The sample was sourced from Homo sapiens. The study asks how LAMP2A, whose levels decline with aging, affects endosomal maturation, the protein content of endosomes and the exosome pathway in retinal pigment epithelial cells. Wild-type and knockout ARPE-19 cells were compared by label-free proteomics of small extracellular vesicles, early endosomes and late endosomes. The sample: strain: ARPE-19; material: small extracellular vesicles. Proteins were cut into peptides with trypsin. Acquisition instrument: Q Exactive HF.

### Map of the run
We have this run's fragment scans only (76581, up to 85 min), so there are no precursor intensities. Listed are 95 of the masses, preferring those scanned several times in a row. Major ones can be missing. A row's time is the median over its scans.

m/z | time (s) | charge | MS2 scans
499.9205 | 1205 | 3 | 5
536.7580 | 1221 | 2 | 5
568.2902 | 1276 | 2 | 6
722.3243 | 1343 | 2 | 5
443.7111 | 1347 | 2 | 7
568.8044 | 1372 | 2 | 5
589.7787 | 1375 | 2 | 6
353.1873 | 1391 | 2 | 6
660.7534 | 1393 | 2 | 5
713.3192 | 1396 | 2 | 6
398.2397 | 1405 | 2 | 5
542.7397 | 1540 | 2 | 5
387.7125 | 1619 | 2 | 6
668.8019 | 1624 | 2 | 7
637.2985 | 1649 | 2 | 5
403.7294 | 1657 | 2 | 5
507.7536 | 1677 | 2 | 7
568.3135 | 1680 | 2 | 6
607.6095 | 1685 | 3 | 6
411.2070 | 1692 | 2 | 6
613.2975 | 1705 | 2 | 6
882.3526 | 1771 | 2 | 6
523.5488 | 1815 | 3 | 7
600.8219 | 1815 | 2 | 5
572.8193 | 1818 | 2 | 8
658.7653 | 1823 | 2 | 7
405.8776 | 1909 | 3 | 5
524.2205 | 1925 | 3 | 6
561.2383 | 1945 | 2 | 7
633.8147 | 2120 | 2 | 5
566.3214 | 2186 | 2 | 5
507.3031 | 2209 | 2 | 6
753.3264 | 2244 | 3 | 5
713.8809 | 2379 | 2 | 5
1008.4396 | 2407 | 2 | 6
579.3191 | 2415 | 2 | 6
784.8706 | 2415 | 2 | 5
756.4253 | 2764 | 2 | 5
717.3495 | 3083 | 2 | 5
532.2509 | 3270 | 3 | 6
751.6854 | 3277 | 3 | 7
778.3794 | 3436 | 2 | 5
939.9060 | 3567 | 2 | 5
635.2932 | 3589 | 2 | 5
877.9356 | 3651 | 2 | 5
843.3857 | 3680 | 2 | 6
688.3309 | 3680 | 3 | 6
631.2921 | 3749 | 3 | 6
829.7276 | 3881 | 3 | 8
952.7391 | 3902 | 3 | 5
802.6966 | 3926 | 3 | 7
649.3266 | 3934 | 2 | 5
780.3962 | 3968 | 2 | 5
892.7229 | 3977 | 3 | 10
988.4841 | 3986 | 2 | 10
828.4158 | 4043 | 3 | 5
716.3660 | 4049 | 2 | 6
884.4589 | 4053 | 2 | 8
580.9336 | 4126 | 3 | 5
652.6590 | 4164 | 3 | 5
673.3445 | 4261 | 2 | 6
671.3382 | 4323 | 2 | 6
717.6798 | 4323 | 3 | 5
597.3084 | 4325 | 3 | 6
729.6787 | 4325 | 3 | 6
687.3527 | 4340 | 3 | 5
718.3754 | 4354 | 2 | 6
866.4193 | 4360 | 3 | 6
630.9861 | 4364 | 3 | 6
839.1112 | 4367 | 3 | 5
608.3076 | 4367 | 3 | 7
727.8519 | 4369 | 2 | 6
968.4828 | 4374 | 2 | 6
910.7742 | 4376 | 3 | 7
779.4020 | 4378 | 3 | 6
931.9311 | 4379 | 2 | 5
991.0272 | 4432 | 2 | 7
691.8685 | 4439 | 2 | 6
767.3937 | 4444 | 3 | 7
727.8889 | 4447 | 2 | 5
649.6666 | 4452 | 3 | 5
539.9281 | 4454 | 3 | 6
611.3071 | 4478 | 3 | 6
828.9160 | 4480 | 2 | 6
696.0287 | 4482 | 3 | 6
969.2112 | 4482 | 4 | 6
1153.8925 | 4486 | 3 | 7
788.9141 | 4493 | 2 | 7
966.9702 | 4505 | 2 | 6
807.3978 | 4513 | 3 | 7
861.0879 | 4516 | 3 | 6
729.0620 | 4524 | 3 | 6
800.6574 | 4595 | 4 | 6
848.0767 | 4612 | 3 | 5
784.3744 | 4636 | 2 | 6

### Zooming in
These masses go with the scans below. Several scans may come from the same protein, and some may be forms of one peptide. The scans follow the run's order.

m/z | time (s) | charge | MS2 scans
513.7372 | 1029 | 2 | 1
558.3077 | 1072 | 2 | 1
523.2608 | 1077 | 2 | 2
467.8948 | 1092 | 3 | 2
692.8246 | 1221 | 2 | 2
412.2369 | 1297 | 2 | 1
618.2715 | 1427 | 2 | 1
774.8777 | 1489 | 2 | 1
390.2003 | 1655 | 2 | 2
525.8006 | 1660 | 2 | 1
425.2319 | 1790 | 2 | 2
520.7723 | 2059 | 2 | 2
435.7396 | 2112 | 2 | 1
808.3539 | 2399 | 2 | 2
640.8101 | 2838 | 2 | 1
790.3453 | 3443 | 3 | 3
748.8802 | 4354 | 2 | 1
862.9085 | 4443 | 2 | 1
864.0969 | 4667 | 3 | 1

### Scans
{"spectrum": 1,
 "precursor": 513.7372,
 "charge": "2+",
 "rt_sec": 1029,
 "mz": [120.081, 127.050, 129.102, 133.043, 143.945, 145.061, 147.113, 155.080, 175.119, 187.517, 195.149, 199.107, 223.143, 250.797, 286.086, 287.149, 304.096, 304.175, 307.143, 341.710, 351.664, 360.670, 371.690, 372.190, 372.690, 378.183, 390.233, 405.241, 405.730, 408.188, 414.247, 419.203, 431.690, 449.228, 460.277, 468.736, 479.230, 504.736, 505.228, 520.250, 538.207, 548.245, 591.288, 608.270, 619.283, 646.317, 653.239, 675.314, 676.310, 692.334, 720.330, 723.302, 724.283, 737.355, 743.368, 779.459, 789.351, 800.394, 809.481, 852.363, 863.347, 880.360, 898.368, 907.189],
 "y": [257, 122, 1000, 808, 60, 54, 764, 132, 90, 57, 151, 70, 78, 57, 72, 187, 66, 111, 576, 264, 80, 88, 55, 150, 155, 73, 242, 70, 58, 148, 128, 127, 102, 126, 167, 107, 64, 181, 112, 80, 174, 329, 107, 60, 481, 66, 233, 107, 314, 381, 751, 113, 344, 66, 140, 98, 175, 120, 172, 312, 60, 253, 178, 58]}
Proposed peptide: FRDEATC(+57.02)K (high, 99%)
From: Epidermal growth factor receptor (EGFR, P00533)
Fragment ions: 120.081 is F immonium, 129.102 is y1-H2O, 133.043 is C(cam) immonium, 147.113 is y1, 287.149 is b2-NH3, 304.175 is b2, 307.143 is y2, 351.664 is b6-H2O++, 360.670 is b6++, 408.188 is y3, 419.203 is b3, 431.690 is y7-NH3++, 479.230 is y4, 504.736 is precursor-H2O++, 505.228 is precursor-NH3++, 520.250 is a4, 548.245 is b4, 591.288 is a5, 608.270 is y5, 619.283 is b5, 692.334 is a6, 720.330 is b6, 723.302 is y6, 852.363 is a7, 880.360 is b7

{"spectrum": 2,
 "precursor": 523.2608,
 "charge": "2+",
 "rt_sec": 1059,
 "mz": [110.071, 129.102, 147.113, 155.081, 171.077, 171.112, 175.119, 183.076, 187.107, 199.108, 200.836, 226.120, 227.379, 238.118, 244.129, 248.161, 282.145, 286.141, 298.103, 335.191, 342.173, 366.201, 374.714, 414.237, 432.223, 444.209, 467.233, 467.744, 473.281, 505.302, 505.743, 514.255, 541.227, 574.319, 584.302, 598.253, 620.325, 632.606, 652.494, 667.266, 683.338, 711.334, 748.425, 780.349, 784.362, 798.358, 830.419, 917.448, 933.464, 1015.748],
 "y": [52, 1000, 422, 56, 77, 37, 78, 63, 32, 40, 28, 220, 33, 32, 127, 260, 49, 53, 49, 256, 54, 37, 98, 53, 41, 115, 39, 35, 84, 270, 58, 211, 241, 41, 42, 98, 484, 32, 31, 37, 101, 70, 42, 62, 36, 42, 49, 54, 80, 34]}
Proposed peptide: GE(-18.01)EKDKETK (low, 45%); else GEE(-18.01)KDKETK (low, 45%)
From: Microtubule-associated protein 1B (MAP1B, P46821)
Fragment ions (top candidate): 129.102 is y1-H2O, 147.113 is y1, 248.161 is y2, 298.103 is b3, 366.201 is y6-NH3++, 374.714 is y6++, 505.302 is y4, 514.255 is precursor-H2O++, 541.227 is b5, 620.325 is y5, 748.425 is y6, 780.349 is b7-H2O, 798.358 is b7

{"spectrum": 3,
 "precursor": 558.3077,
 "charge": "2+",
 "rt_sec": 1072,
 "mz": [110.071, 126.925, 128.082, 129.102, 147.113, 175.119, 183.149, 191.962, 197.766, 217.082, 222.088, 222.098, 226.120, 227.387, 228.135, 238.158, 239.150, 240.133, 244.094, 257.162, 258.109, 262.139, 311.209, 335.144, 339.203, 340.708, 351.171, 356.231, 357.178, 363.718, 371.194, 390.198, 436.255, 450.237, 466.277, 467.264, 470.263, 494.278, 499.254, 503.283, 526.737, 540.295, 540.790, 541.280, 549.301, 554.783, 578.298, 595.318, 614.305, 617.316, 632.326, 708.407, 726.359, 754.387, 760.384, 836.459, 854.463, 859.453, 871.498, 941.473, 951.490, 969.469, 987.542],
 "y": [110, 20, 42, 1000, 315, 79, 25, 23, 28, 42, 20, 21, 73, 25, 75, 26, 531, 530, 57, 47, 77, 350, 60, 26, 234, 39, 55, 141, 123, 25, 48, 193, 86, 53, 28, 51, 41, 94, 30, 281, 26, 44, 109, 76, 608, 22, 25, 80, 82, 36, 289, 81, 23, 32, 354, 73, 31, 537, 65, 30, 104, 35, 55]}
Proposed peptide: QKVQELQDK (high, 99%)
From: Apolipoprotein A-I (APOA1, P15497, Bos taurus), a common contaminant
Fragment ions: 129.102 is y1-H2O, 147.113 is y1, 228.135 is VQ internal, 239.150 is b2-H2O, 240.133 is b2-NH3, 244.094 is QD internal, 257.162 is b2, 258.109 is QE internal, 262.139 is y2, 339.203 is b3-NH3, 356.231 is b3, 357.178 is VQE internal, 371.194 is QEL internal, 390.198 is y3, 466.277 is b4-H2O, 467.264 is b4-NH3, 470.263 is VQEL internal, 494.278 is y8++, 499.254 is QELQ internal, 503.283 is y4, 549.301 is precursor-H2O++, 595.318 is b5-H2O, 632.326 is y5, 708.407 is b6-H2O, 760.384 is y6, 836.459 is b7-H2O, 859.453 is y7, 951.490 is b8-H2O, 987.542 is y8

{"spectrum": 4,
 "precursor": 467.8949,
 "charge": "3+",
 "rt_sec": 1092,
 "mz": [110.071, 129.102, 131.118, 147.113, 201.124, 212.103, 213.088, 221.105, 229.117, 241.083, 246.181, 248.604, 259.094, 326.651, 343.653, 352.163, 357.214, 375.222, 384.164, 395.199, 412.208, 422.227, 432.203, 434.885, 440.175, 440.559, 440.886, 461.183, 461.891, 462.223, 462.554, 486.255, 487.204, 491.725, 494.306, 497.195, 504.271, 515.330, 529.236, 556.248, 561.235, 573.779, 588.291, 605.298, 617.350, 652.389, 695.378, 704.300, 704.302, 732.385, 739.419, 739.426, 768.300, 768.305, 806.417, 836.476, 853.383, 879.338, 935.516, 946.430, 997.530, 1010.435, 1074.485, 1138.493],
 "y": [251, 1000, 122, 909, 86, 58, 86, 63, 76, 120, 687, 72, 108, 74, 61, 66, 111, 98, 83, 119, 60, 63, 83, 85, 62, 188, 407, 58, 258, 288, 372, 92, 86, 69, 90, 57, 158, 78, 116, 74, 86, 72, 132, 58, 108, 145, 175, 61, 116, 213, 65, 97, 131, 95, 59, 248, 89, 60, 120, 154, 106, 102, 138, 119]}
Proposed peptide: QEM(+15.99)HKDLEEVK (high, 99%)
From: Apolipoprotein A-I (APOA1, P15497, Bos taurus), a common contaminant
Fragment ions: 110.071 is H immonium, 129.102 is y1-H2O, 147.113 is y1, 201.124 is DL-CO internal, 229.117 is DL internal, 241.083 is b2-NH3, 246.181 is y2, 259.094 is EE internal, 326.651 is b5-H2O++, 357.214 is y3-H2O, 375.222 is y3, 384.164 is b6-H2O++, 422.227 is y7-NH3++, 461.891 is precursor-H2O+++, 462.223 is precursor-NH3+++, 462.554 is precursor-NH3+++ M+1, 486.255 is y4-H2O, 487.204 is DLEE internal, 504.271 is y4, 617.350 is y5, 768.300 is b6-NH3, 997.530 is y8, 1138.493 is b9-H2O

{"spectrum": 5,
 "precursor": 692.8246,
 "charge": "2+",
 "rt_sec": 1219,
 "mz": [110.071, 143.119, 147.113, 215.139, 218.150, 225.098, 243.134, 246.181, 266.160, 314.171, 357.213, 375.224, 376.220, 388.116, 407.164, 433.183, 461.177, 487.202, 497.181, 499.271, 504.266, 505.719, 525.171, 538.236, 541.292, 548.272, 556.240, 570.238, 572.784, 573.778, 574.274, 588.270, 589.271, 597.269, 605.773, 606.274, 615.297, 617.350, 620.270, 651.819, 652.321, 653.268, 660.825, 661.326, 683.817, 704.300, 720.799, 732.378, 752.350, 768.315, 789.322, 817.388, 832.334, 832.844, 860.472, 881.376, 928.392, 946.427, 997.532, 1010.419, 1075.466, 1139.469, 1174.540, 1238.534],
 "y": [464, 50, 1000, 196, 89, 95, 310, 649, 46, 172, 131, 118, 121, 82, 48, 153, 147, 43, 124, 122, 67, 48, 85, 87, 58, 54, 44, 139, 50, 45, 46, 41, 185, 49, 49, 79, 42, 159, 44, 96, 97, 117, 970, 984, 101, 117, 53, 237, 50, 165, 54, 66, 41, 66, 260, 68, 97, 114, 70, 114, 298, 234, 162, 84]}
Compared with scan 4, the neutral mass is about 17.03 Da lighter. Shared peaks include that scan's y1, y2, y3, y4, y5 and y8.
Proposed peptide: (-17.03)-QEM(+15.99)HKDLEEVK (high, 99%)
From: Apolipoprotein A-I (APOA1, P15497, Bos taurus), a common contaminant
Fragment ions: 110.071 is H immonium, 147.113 is y1, 215.139 is LE-CO internal, 243.134 is LE internal, 246.181 is y2, 266.160 is HK internal, 357.213 is y3-H2O, 375.224 is y3, 388.116 is b3, 461.177 is b4-CH4SO, 487.202 is DLEE internal, 497.181 is a4, 499.271 is y8++, 504.266 is y4, 505.719 is b8++, 525.171 is b4, 570.238 is b9++, 572.784 is y9++, 589.271 is b5-CH4SO, 617.350 is y5, 653.268 is b5, 660.825 is precursor-CH4SO++, 661.326 is precursor-CH4SO++ M+1, 683.817 is precursor-H2O++, 704.300 is b6-CH4SO, 732.378 is y6, 817.388 is b7-CH4SO, 860.472 is y7, 881.376 is b7, 946.427 is b8-CH4SO, 997.532 is y8, 1010.419 is b8, 1075.466 is b9-CH4SO, 1139.469 is b9, 1174.540 is b10-CH4SO, 1238.534 is b10

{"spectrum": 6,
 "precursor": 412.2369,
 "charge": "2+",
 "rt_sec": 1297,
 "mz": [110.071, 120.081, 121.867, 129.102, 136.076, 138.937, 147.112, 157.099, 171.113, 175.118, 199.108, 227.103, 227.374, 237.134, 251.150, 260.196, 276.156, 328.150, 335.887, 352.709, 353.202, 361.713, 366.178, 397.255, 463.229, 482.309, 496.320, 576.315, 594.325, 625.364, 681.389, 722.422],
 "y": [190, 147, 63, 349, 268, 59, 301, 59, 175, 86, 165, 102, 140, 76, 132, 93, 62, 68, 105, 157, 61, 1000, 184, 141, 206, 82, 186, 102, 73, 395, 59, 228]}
Proposed peptide: TPEVHLK (high, 99%)
From: Intraflagellar transport protein 172 homolog (IFT172, Q9UG01)
Fragment ions: 110.071 is H immonium, 129.102 is y1-H2O, 147.112 is y1, 171.113 is a2, 199.108 is b2, 227.103 is PE internal, 237.134 is VH internal, 251.150 is HL internal, 260.196 is y2, 328.150 is b3, 352.709 is y6-H2O++, 353.202 is y6-NH3++, 361.713 is y6++, 366.178 is EVH internal, 397.255 is y3, 463.229 is PEVH internal, 496.320 is y4, 576.315 is PEVHL internal, 625.364 is y5, 722.422 is y6

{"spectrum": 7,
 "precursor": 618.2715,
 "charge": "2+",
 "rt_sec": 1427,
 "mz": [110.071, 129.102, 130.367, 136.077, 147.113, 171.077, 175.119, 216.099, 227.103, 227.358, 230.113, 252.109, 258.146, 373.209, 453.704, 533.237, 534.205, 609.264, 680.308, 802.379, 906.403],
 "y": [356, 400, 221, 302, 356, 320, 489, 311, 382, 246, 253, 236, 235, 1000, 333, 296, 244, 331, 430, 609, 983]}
Proposed peptide: QSNPEFC(+57.02)PEK (high, 99%)
From: Transmembrane protein 248 (TMEM248, Q9NWD8)
Fragment ions: 129.102 is y1-H2O, 147.113 is y1, 216.099 is b2, 227.103 is PE internal, 258.146 is y2-H2O, 373.209 is y3, 453.704 is y7++, 533.237 is y4, 534.205 is PEFC(+57.02) internal, 609.264 is precursor-H2O++, 680.308 is y5, 906.403 is y7

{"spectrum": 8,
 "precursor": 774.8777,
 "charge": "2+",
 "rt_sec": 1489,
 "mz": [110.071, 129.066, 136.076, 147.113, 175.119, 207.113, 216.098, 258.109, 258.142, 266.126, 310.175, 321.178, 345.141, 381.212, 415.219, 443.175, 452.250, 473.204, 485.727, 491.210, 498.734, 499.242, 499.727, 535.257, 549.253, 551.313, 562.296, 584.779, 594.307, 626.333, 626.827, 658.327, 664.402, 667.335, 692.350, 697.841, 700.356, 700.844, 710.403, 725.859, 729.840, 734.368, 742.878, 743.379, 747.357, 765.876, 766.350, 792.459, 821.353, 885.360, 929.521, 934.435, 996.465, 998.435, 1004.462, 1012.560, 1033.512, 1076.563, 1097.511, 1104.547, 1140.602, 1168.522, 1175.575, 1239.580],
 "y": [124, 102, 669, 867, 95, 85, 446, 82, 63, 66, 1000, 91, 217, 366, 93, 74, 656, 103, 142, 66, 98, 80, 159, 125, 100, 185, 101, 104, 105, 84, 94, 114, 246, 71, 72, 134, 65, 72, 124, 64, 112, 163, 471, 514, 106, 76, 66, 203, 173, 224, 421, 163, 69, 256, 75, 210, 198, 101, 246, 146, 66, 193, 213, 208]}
Proposed peptide: TNEQM(+15.99)HQLVAAYK (high, 99%)
From: Annexin A6 (ANXA6, P08133)
Fragment ions: 110.071 is H immonium, 136.076 is Y immonium, 147.113 is y1, 216.098 is b2, 258.109 is EQ internal, 266.126 is HQ internal, 310.175 is y2, 345.141 is b3, 381.212 is y3, 443.175 is b7++, 452.250 is y4, 473.204 is b4, 491.210 is b8-NH3++, 499.727 is b8++, 549.253 is b9++, 551.313 is y5, 584.779 is b10++, 594.307 is y10-NH3++, 658.327 is y11-H2O++, 664.402 is y6, 667.335 is y11++, 742.878 is precursor-CH4SO++, 743.379 is precursor-CH4SO++ M+1, 765.876 is precursor-H2O++, 766.350 is precursor-NH3++, 792.459 is y7, 821.353 is b7-CH4SO, 885.360 is b7, 929.521 is y8, 934.435 is b8-CH4SO, 998.435 is b8, 1012.560 is y9-CH4SO, 1033.512 is b9-CH4SO, 1076.563 is y9, 1097.511 is b9, 1104.547 is b10-CH4SO, 1168.522 is b10, 1175.575 is b11-CH4SO, 1239.580 is b11

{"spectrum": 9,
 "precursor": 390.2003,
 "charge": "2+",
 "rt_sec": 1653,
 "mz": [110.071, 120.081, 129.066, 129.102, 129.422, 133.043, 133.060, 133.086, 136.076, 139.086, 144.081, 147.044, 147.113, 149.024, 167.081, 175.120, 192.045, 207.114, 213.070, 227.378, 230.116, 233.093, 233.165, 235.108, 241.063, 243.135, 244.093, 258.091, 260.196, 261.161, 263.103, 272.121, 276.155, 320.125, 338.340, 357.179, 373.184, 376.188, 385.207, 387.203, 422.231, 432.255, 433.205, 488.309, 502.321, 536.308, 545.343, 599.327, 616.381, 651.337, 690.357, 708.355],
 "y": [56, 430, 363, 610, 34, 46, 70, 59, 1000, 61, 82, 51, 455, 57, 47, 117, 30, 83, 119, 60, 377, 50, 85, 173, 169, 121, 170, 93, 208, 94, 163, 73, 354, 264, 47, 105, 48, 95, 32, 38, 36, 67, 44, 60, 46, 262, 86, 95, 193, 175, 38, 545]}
Proposed peptide: AGDLFEK (high, 99%)
From: Intraflagellar transport protein 172 homolog (IFT172, Q9UG01)
Fragment ions: 120.081 is F immonium, 129.066 is b2, 129.102 is y1-H2O, 147.113 is y1, 244.093 is b3, 276.155 is y2, 357.179 is b4, 376.188 is DLF internal, 433.205 is GDLF internal, 536.308 is y4, 651.337 is y5, 708.355 is y6

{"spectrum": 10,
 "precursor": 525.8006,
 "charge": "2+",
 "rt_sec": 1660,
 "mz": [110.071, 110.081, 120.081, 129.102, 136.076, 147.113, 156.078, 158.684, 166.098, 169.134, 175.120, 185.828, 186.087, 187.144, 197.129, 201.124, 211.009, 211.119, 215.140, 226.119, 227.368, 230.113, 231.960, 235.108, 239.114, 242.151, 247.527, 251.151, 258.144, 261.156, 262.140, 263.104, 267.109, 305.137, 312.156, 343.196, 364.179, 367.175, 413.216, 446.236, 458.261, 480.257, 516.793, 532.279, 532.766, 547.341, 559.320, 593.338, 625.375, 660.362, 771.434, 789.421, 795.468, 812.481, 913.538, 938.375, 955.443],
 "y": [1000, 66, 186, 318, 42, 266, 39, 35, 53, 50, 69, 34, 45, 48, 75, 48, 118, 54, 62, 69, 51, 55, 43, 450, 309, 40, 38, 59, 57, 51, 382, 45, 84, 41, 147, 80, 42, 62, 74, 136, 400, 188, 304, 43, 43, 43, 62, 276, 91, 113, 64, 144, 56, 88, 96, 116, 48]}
Proposed peptide: HTQLLPVDK (high, 99%)
From: Intraflagellar transport protein 172 homolog (IFT172, Q9UG01)
Fragment ions: 110.071 is H immonium, 129.102 is y1-H2O, 147.113 is y1, 169.134 is PV-CO internal, 197.129 is PV internal, 211.119 is a2, 230.113 is TQ internal, 239.114 is b2, 242.151 is QL internal, 262.140 is y2, 312.156 is PVD internal, 343.196 is y3-H2O, 367.175 is b3, 458.261 is y4, 480.257 is b4, 516.793 is precursor-H2O++, 593.338 is b5, 795.468 is y7-NH3, 812.481 is y7, 913.538 is y8

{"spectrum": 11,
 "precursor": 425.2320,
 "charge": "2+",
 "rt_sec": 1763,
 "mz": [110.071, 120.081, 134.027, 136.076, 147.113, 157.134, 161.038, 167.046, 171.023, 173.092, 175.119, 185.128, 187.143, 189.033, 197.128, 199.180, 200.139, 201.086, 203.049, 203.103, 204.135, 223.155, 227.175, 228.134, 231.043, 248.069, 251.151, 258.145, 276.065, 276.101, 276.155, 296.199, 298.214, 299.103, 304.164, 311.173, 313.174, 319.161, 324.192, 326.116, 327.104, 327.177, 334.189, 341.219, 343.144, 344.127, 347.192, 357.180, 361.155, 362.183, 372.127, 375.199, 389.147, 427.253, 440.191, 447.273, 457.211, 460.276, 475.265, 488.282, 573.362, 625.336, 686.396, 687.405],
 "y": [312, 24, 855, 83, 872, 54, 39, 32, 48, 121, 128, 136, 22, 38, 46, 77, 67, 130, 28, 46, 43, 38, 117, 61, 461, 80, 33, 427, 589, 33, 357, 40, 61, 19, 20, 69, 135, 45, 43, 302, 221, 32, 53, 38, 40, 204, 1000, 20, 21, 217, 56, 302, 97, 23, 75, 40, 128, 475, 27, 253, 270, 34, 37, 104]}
Proposed peptide: (-17.03)-QLHIAER (high, 98%)
From: Intraflagellar transport protein 172 homolog (IFT172, Q9UG01)
Fragment ions: 110.071 is H immonium, 175.119 is y1, 197.128 is a2, 304.164 is y2, 313.174 is y5++, 334.189 is a3, 362.183 is b3, 375.199 is y3, 447.273 is a4, 475.265 is b4, 488.282 is y4, 625.336 is y5

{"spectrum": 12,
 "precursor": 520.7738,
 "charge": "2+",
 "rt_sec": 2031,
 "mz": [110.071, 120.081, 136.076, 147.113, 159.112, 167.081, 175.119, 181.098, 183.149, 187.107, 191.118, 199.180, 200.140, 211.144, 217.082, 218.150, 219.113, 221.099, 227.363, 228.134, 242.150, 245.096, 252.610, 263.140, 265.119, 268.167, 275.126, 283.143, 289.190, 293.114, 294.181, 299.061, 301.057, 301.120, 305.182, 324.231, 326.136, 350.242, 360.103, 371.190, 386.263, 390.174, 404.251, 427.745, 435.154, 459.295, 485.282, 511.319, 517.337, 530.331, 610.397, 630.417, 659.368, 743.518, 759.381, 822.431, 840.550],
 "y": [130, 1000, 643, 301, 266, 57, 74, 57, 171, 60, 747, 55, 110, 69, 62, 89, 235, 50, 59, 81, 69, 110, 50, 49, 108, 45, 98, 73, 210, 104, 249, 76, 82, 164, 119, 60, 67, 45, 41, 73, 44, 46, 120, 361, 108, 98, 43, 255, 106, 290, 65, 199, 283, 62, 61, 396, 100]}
Proposed peptide: AFYEAGIAAK (high, 99%)
From: Intraflagellar transport protein 172 homolog (IFT172, Q9UG01)
Fragment ions: 120.081 is F immonium, 136.076 is Y immonium, 147.113 is y1, 191.118 is a2, 200.140 is y2-H2O, 218.150 is y2, 219.113 is b2, 242.150 is AGI internal, 265.119 is YE-CO internal, 289.190 is y3, 293.114 is YE internal, 371.190 is EAGI internal, 459.295 is y5, 530.331 is y6, 659.368 is y7, 822.431 is y8

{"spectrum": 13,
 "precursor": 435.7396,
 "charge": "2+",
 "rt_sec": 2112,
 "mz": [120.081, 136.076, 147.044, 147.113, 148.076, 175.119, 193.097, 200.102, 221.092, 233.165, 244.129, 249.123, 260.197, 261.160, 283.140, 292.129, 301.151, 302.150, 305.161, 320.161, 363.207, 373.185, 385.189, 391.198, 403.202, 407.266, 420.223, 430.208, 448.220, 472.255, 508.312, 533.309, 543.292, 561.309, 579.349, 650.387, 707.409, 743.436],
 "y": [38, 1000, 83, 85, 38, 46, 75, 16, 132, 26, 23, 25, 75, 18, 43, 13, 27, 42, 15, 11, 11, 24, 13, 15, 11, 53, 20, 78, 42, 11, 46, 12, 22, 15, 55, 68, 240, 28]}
Proposed peptide: YGVQLYK (high, 99%)
From: Growth factor receptor-bound protein 7 (GRB7, Q14451)
Fragment ions: 136.076 is Y immonium, 147.113 is y1, 193.097 is a2, 221.092 is b2, 302.150 is b3-H2O, 320.161 is b3, 420.223 is a4, 430.208 is b4-H2O, 448.220 is b4, 533.309 is y4-H2O, 543.292 is b5-H2O, 650.387 is y5, 707.409 is y6

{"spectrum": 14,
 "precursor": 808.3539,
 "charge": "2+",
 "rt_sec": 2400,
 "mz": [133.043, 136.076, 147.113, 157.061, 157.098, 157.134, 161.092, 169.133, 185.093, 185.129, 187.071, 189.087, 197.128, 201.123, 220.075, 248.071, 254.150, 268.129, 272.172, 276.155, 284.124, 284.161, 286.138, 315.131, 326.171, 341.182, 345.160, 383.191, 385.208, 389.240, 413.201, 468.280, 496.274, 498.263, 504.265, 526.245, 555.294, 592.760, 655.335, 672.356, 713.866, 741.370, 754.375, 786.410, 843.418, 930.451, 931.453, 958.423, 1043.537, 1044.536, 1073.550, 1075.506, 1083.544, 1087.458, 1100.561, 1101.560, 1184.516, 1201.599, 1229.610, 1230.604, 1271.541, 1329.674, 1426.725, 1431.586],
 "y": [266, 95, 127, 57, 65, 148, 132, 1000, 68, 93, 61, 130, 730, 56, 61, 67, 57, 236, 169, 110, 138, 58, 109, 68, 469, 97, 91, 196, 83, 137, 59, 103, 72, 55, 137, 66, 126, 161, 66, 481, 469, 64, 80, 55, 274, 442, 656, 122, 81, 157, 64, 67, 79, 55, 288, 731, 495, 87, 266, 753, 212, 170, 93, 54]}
Proposed peptide: ALC(+57.02)SPEGC(+57.02)WGPEPR (fairly high, 90%)
From: Epidermal growth factor receptor (EGFR, P00533)
Fragment ions: 133.043 is C(cam) immonium, 157.134 is a2, 185.129 is b2, 272.172 is y2, 345.160 is b3, 498.263 is y4, 555.294 is y5, 592.760 is y10++, 741.370 is y6, 958.423 is y8, 1087.458 is y9, 1184.516 is y10, 1271.541 is y11, 1431.586 is y12

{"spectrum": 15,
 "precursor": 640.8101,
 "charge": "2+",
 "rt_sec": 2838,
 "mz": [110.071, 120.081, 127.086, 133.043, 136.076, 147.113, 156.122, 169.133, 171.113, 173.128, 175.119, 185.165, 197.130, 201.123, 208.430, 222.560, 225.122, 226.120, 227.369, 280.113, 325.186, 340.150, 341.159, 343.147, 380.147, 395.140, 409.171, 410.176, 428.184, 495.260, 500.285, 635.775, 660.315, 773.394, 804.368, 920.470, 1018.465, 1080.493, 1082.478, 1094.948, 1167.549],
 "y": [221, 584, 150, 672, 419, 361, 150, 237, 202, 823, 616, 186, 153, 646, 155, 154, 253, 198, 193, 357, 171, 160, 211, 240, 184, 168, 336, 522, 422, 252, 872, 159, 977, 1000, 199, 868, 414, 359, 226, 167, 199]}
Proposed peptide: LSC(+57.02)FLC(+57.02)PVER (high, 99%)
From: Rho family-interacting cell polarization regulator 1 (RIPOR1, Q6ZS17)
Fragment ions: 120.081 is F immonium, 133.043 is C(cam) immonium, 169.133 is PV-CO internal, 173.128 is a2, 175.119 is y1, 197.130 is PV internal, 201.123 is b2, 343.147 is b3-H2O, 395.140 is SC(+57.02)F internal, 500.285 is y4, 660.315 is y5, 773.394 is y6, 920.470 is y7, 1080.493 is y8, 1167.549 is y9

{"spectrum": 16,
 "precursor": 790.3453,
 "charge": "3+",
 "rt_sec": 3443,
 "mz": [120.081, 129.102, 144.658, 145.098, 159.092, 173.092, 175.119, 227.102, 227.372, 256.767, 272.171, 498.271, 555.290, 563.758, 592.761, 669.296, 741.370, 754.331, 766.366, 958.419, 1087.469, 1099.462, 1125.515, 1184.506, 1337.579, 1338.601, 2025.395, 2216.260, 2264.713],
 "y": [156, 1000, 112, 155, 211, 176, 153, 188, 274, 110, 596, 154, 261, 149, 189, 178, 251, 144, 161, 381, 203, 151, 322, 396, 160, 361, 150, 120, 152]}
Compared with scan 14, this peptide measures about 753.32 Da heavier. The peaks in common include scan 14's y2, y4, y5, y6, y8, y9, y10 and y10++.
Proposed peptide: ATGQVC(+57.02)HALC(+57.02)SPEGC(+57.02)WGPEPR (high, 99%)
From: Epidermal growth factor receptor (EGFR, P00533)
Fragment ions: 145.098 is a2, 159.092 is W immonium, 173.092 is b2, 175.119 is y1, 227.102 is PE internal, 272.171 is y2, 498.271 is y4, 555.290 is y5, 592.761 is y10++, 741.370 is y6, 754.331 is b7, 958.419 is y8, 1087.469 is y9, 1184.506 is y10

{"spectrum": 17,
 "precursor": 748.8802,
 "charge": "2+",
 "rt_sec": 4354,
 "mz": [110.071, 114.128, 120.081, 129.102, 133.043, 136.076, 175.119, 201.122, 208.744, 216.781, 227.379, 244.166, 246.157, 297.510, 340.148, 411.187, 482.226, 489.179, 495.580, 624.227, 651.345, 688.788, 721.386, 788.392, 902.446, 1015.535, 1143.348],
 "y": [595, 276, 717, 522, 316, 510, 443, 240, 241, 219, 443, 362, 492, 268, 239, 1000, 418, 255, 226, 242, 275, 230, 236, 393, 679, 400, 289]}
Proposed peptide: (-17.03)-QLDAAINHYIEAR (high, 99%)
From: Intraflagellar transport protein 172 homolog (IFT172, Q9UG01)
Fragment ions: 110.071 is H immonium, 136.076 is Y immonium, 175.119 is y1, 246.157 is y2, 340.148 is b3, 411.187 is b4, 482.226 is b5, 651.345 is y5, 788.392 is y6, 902.446 is y7, 1015.535 is y8

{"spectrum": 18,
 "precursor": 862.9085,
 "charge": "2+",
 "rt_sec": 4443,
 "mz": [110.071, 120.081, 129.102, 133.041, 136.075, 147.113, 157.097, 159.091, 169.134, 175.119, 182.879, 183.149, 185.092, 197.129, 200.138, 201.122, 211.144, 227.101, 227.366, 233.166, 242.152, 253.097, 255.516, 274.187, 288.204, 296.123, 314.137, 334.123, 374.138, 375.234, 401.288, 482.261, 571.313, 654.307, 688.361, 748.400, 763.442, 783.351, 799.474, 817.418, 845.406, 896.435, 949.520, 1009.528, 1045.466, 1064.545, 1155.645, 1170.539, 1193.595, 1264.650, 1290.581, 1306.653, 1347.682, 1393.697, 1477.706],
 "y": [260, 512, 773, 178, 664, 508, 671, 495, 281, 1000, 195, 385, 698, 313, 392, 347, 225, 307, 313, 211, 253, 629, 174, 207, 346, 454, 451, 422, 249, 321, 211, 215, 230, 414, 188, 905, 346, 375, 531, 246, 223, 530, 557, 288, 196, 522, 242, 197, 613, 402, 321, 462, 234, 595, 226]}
Proposed peptide: SPEM(+15.99)AEDWNTFLLR (fairly high, 90%)
From: Transmembrane protein 248 (TMEM248, Q9NWD8)
Fragment ions: 120.081 is F immonium, 157.097 is a2, 159.091 is W immonium, 175.119 is y1, 185.092 is b2, 288.204 is y2, 296.123 is b3-H2O, 314.137 is b3, 374.138 is PEM(+15.99) internal, 401.288 is y3, 763.442 is y6, 949.520 is y7, 1064.545 is y8, 1193.595 is y9, 1264.650 is y10

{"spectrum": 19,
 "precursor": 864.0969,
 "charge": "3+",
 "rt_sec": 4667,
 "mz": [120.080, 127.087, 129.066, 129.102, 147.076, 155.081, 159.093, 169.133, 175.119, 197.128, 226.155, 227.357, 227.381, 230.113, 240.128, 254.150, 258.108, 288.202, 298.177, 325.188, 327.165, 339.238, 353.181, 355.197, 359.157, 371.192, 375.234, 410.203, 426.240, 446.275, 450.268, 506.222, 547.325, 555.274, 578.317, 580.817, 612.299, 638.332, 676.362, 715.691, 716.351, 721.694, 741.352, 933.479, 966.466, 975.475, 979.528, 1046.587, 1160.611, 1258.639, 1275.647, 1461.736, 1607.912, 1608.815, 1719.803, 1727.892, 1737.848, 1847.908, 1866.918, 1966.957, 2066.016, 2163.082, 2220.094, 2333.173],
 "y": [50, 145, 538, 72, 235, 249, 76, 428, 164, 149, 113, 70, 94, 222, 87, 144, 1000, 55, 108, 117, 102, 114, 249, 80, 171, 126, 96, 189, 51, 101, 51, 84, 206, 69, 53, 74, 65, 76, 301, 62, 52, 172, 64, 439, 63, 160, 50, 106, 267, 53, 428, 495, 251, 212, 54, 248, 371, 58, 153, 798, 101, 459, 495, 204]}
Proposed peptide: EQLGPVTQEFWDNLEKETASLR (high, 99%)
From: Apolipoprotein A-I (APOA1, P15497, Bos taurus), a common contaminant
Fragment ions: 120.080 is F immonium, 127.087 is GP-CO internal, 155.081 is GP internal, 159.093 is W immonium, 169.133 is PV-CO internal, 175.119 is y1, 197.128 is PV internal, 230.113 is a2, 254.150 is GPV internal, 258.108 is b2, 288.202 is y2, 298.177 is PVT internal, 353.181 is b3-H2O, 355.197 is GPVT internal, 359.157 is TQE internal, 371.192 is b3, 375.234 is y3, 410.203 is b4-H2O, 446.275 is y4, 506.222 is TQEF internal, 547.325 is y5, 555.274 is PVTQE internal, 580.817 is y10++, 638.332 is y11++, 676.362 is y6, 975.475 is y16-NH3++, 1046.587 is y9, 1160.611 is y10, 1258.639 is y11-NH3, 1275.647 is y11, 1461.736 is y12, 1608.815 is y13, 1737.848 is y14, 1847.908 is y15-H2O, 1966.957 is y16, 2066.016 is y17, 2163.082 is y18, 2220.094 is y19, 2333.173 is y20

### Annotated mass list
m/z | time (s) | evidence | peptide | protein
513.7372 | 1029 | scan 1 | FRDEATC(+57.02)K | EGFR
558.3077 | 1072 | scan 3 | QKVQELQDK | APOA1 of Bos taurus, a contaminant
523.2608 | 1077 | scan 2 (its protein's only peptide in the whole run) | GE(-18.01)EKDKETK (site uncertain) | MAP1B (rests on one peptide)
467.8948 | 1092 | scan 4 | QEM(+15.99)HKDLEEVK | APOA1 of Bos taurus, a contaminant
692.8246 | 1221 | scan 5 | (-17.03)-QEM(+15.99)HKDLEEVK | APOA1 of Bos taurus, a contaminant
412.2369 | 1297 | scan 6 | TPEVHLK | IFT172
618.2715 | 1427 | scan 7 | QSNPEFC(+57.02)PEK | TMEM248
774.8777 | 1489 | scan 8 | TNEQM(+15.99)HQLVAAYK | ANXA6
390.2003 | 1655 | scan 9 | AGDLFEK | IFT172
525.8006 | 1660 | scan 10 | HTQLLPVDK | IFT172
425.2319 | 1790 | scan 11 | (-17.03)-QLHIAER | IFT172
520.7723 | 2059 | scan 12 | AFYEAGIAAK | IFT172
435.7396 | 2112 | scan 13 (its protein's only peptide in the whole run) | YGVQLYK | GRB7 (rests on one peptide)
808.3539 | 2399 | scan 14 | ALC(+57.02)SPEGC(+57.02)WGPEPR | EGFR
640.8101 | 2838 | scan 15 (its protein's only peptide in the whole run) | LSC(+57.02)FLC(+57.02)PVER | RIPOR1 (rests on one peptide)
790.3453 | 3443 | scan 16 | ATGQVC(+57.02)HALC(+57.02)SPEGC(+57.02)WGPEPR | EGFR
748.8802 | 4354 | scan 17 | (-17.03)-QLDAAINHYIEAR | IFT172
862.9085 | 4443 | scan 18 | SPEM(+15.99)AEDWNTFLLR | TMEM248
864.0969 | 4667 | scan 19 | EQLGPVTQEFWDNLEKETASLR | APOA1 of Bos taurus, a contaminant

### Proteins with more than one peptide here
- Scans 1, 14 and 16: 3 peptides of Epidermal growth factor receptor (EGFR, P00533). These scans cover residues 254-261 and 501-521 of its 1210 residues.
- Scans 3, 4, 5 and 19: 3 peptides of Apolipoprotein A-I (APOA1, P15497, Bos taurus), a common contaminant. These scans cover residues 85-117 and 155-163 of its 265 residues.
- Scans 6, 9, 10, 11, 12 and 17: 6 peptides of Intraflagellar transport protein 172 homolog (IFT172, Q9UG01). These scans cover residues 640-646, 815-821, 869-881, 1141-1147 and 1567-1585 of its 1749 residues.
- Scans 7 and 18: 2 peptides of Transmembrane protein 248 (TMEM248, Q9NWD8). These scans cover residues 48-61 and 299-308 of its 314 residues.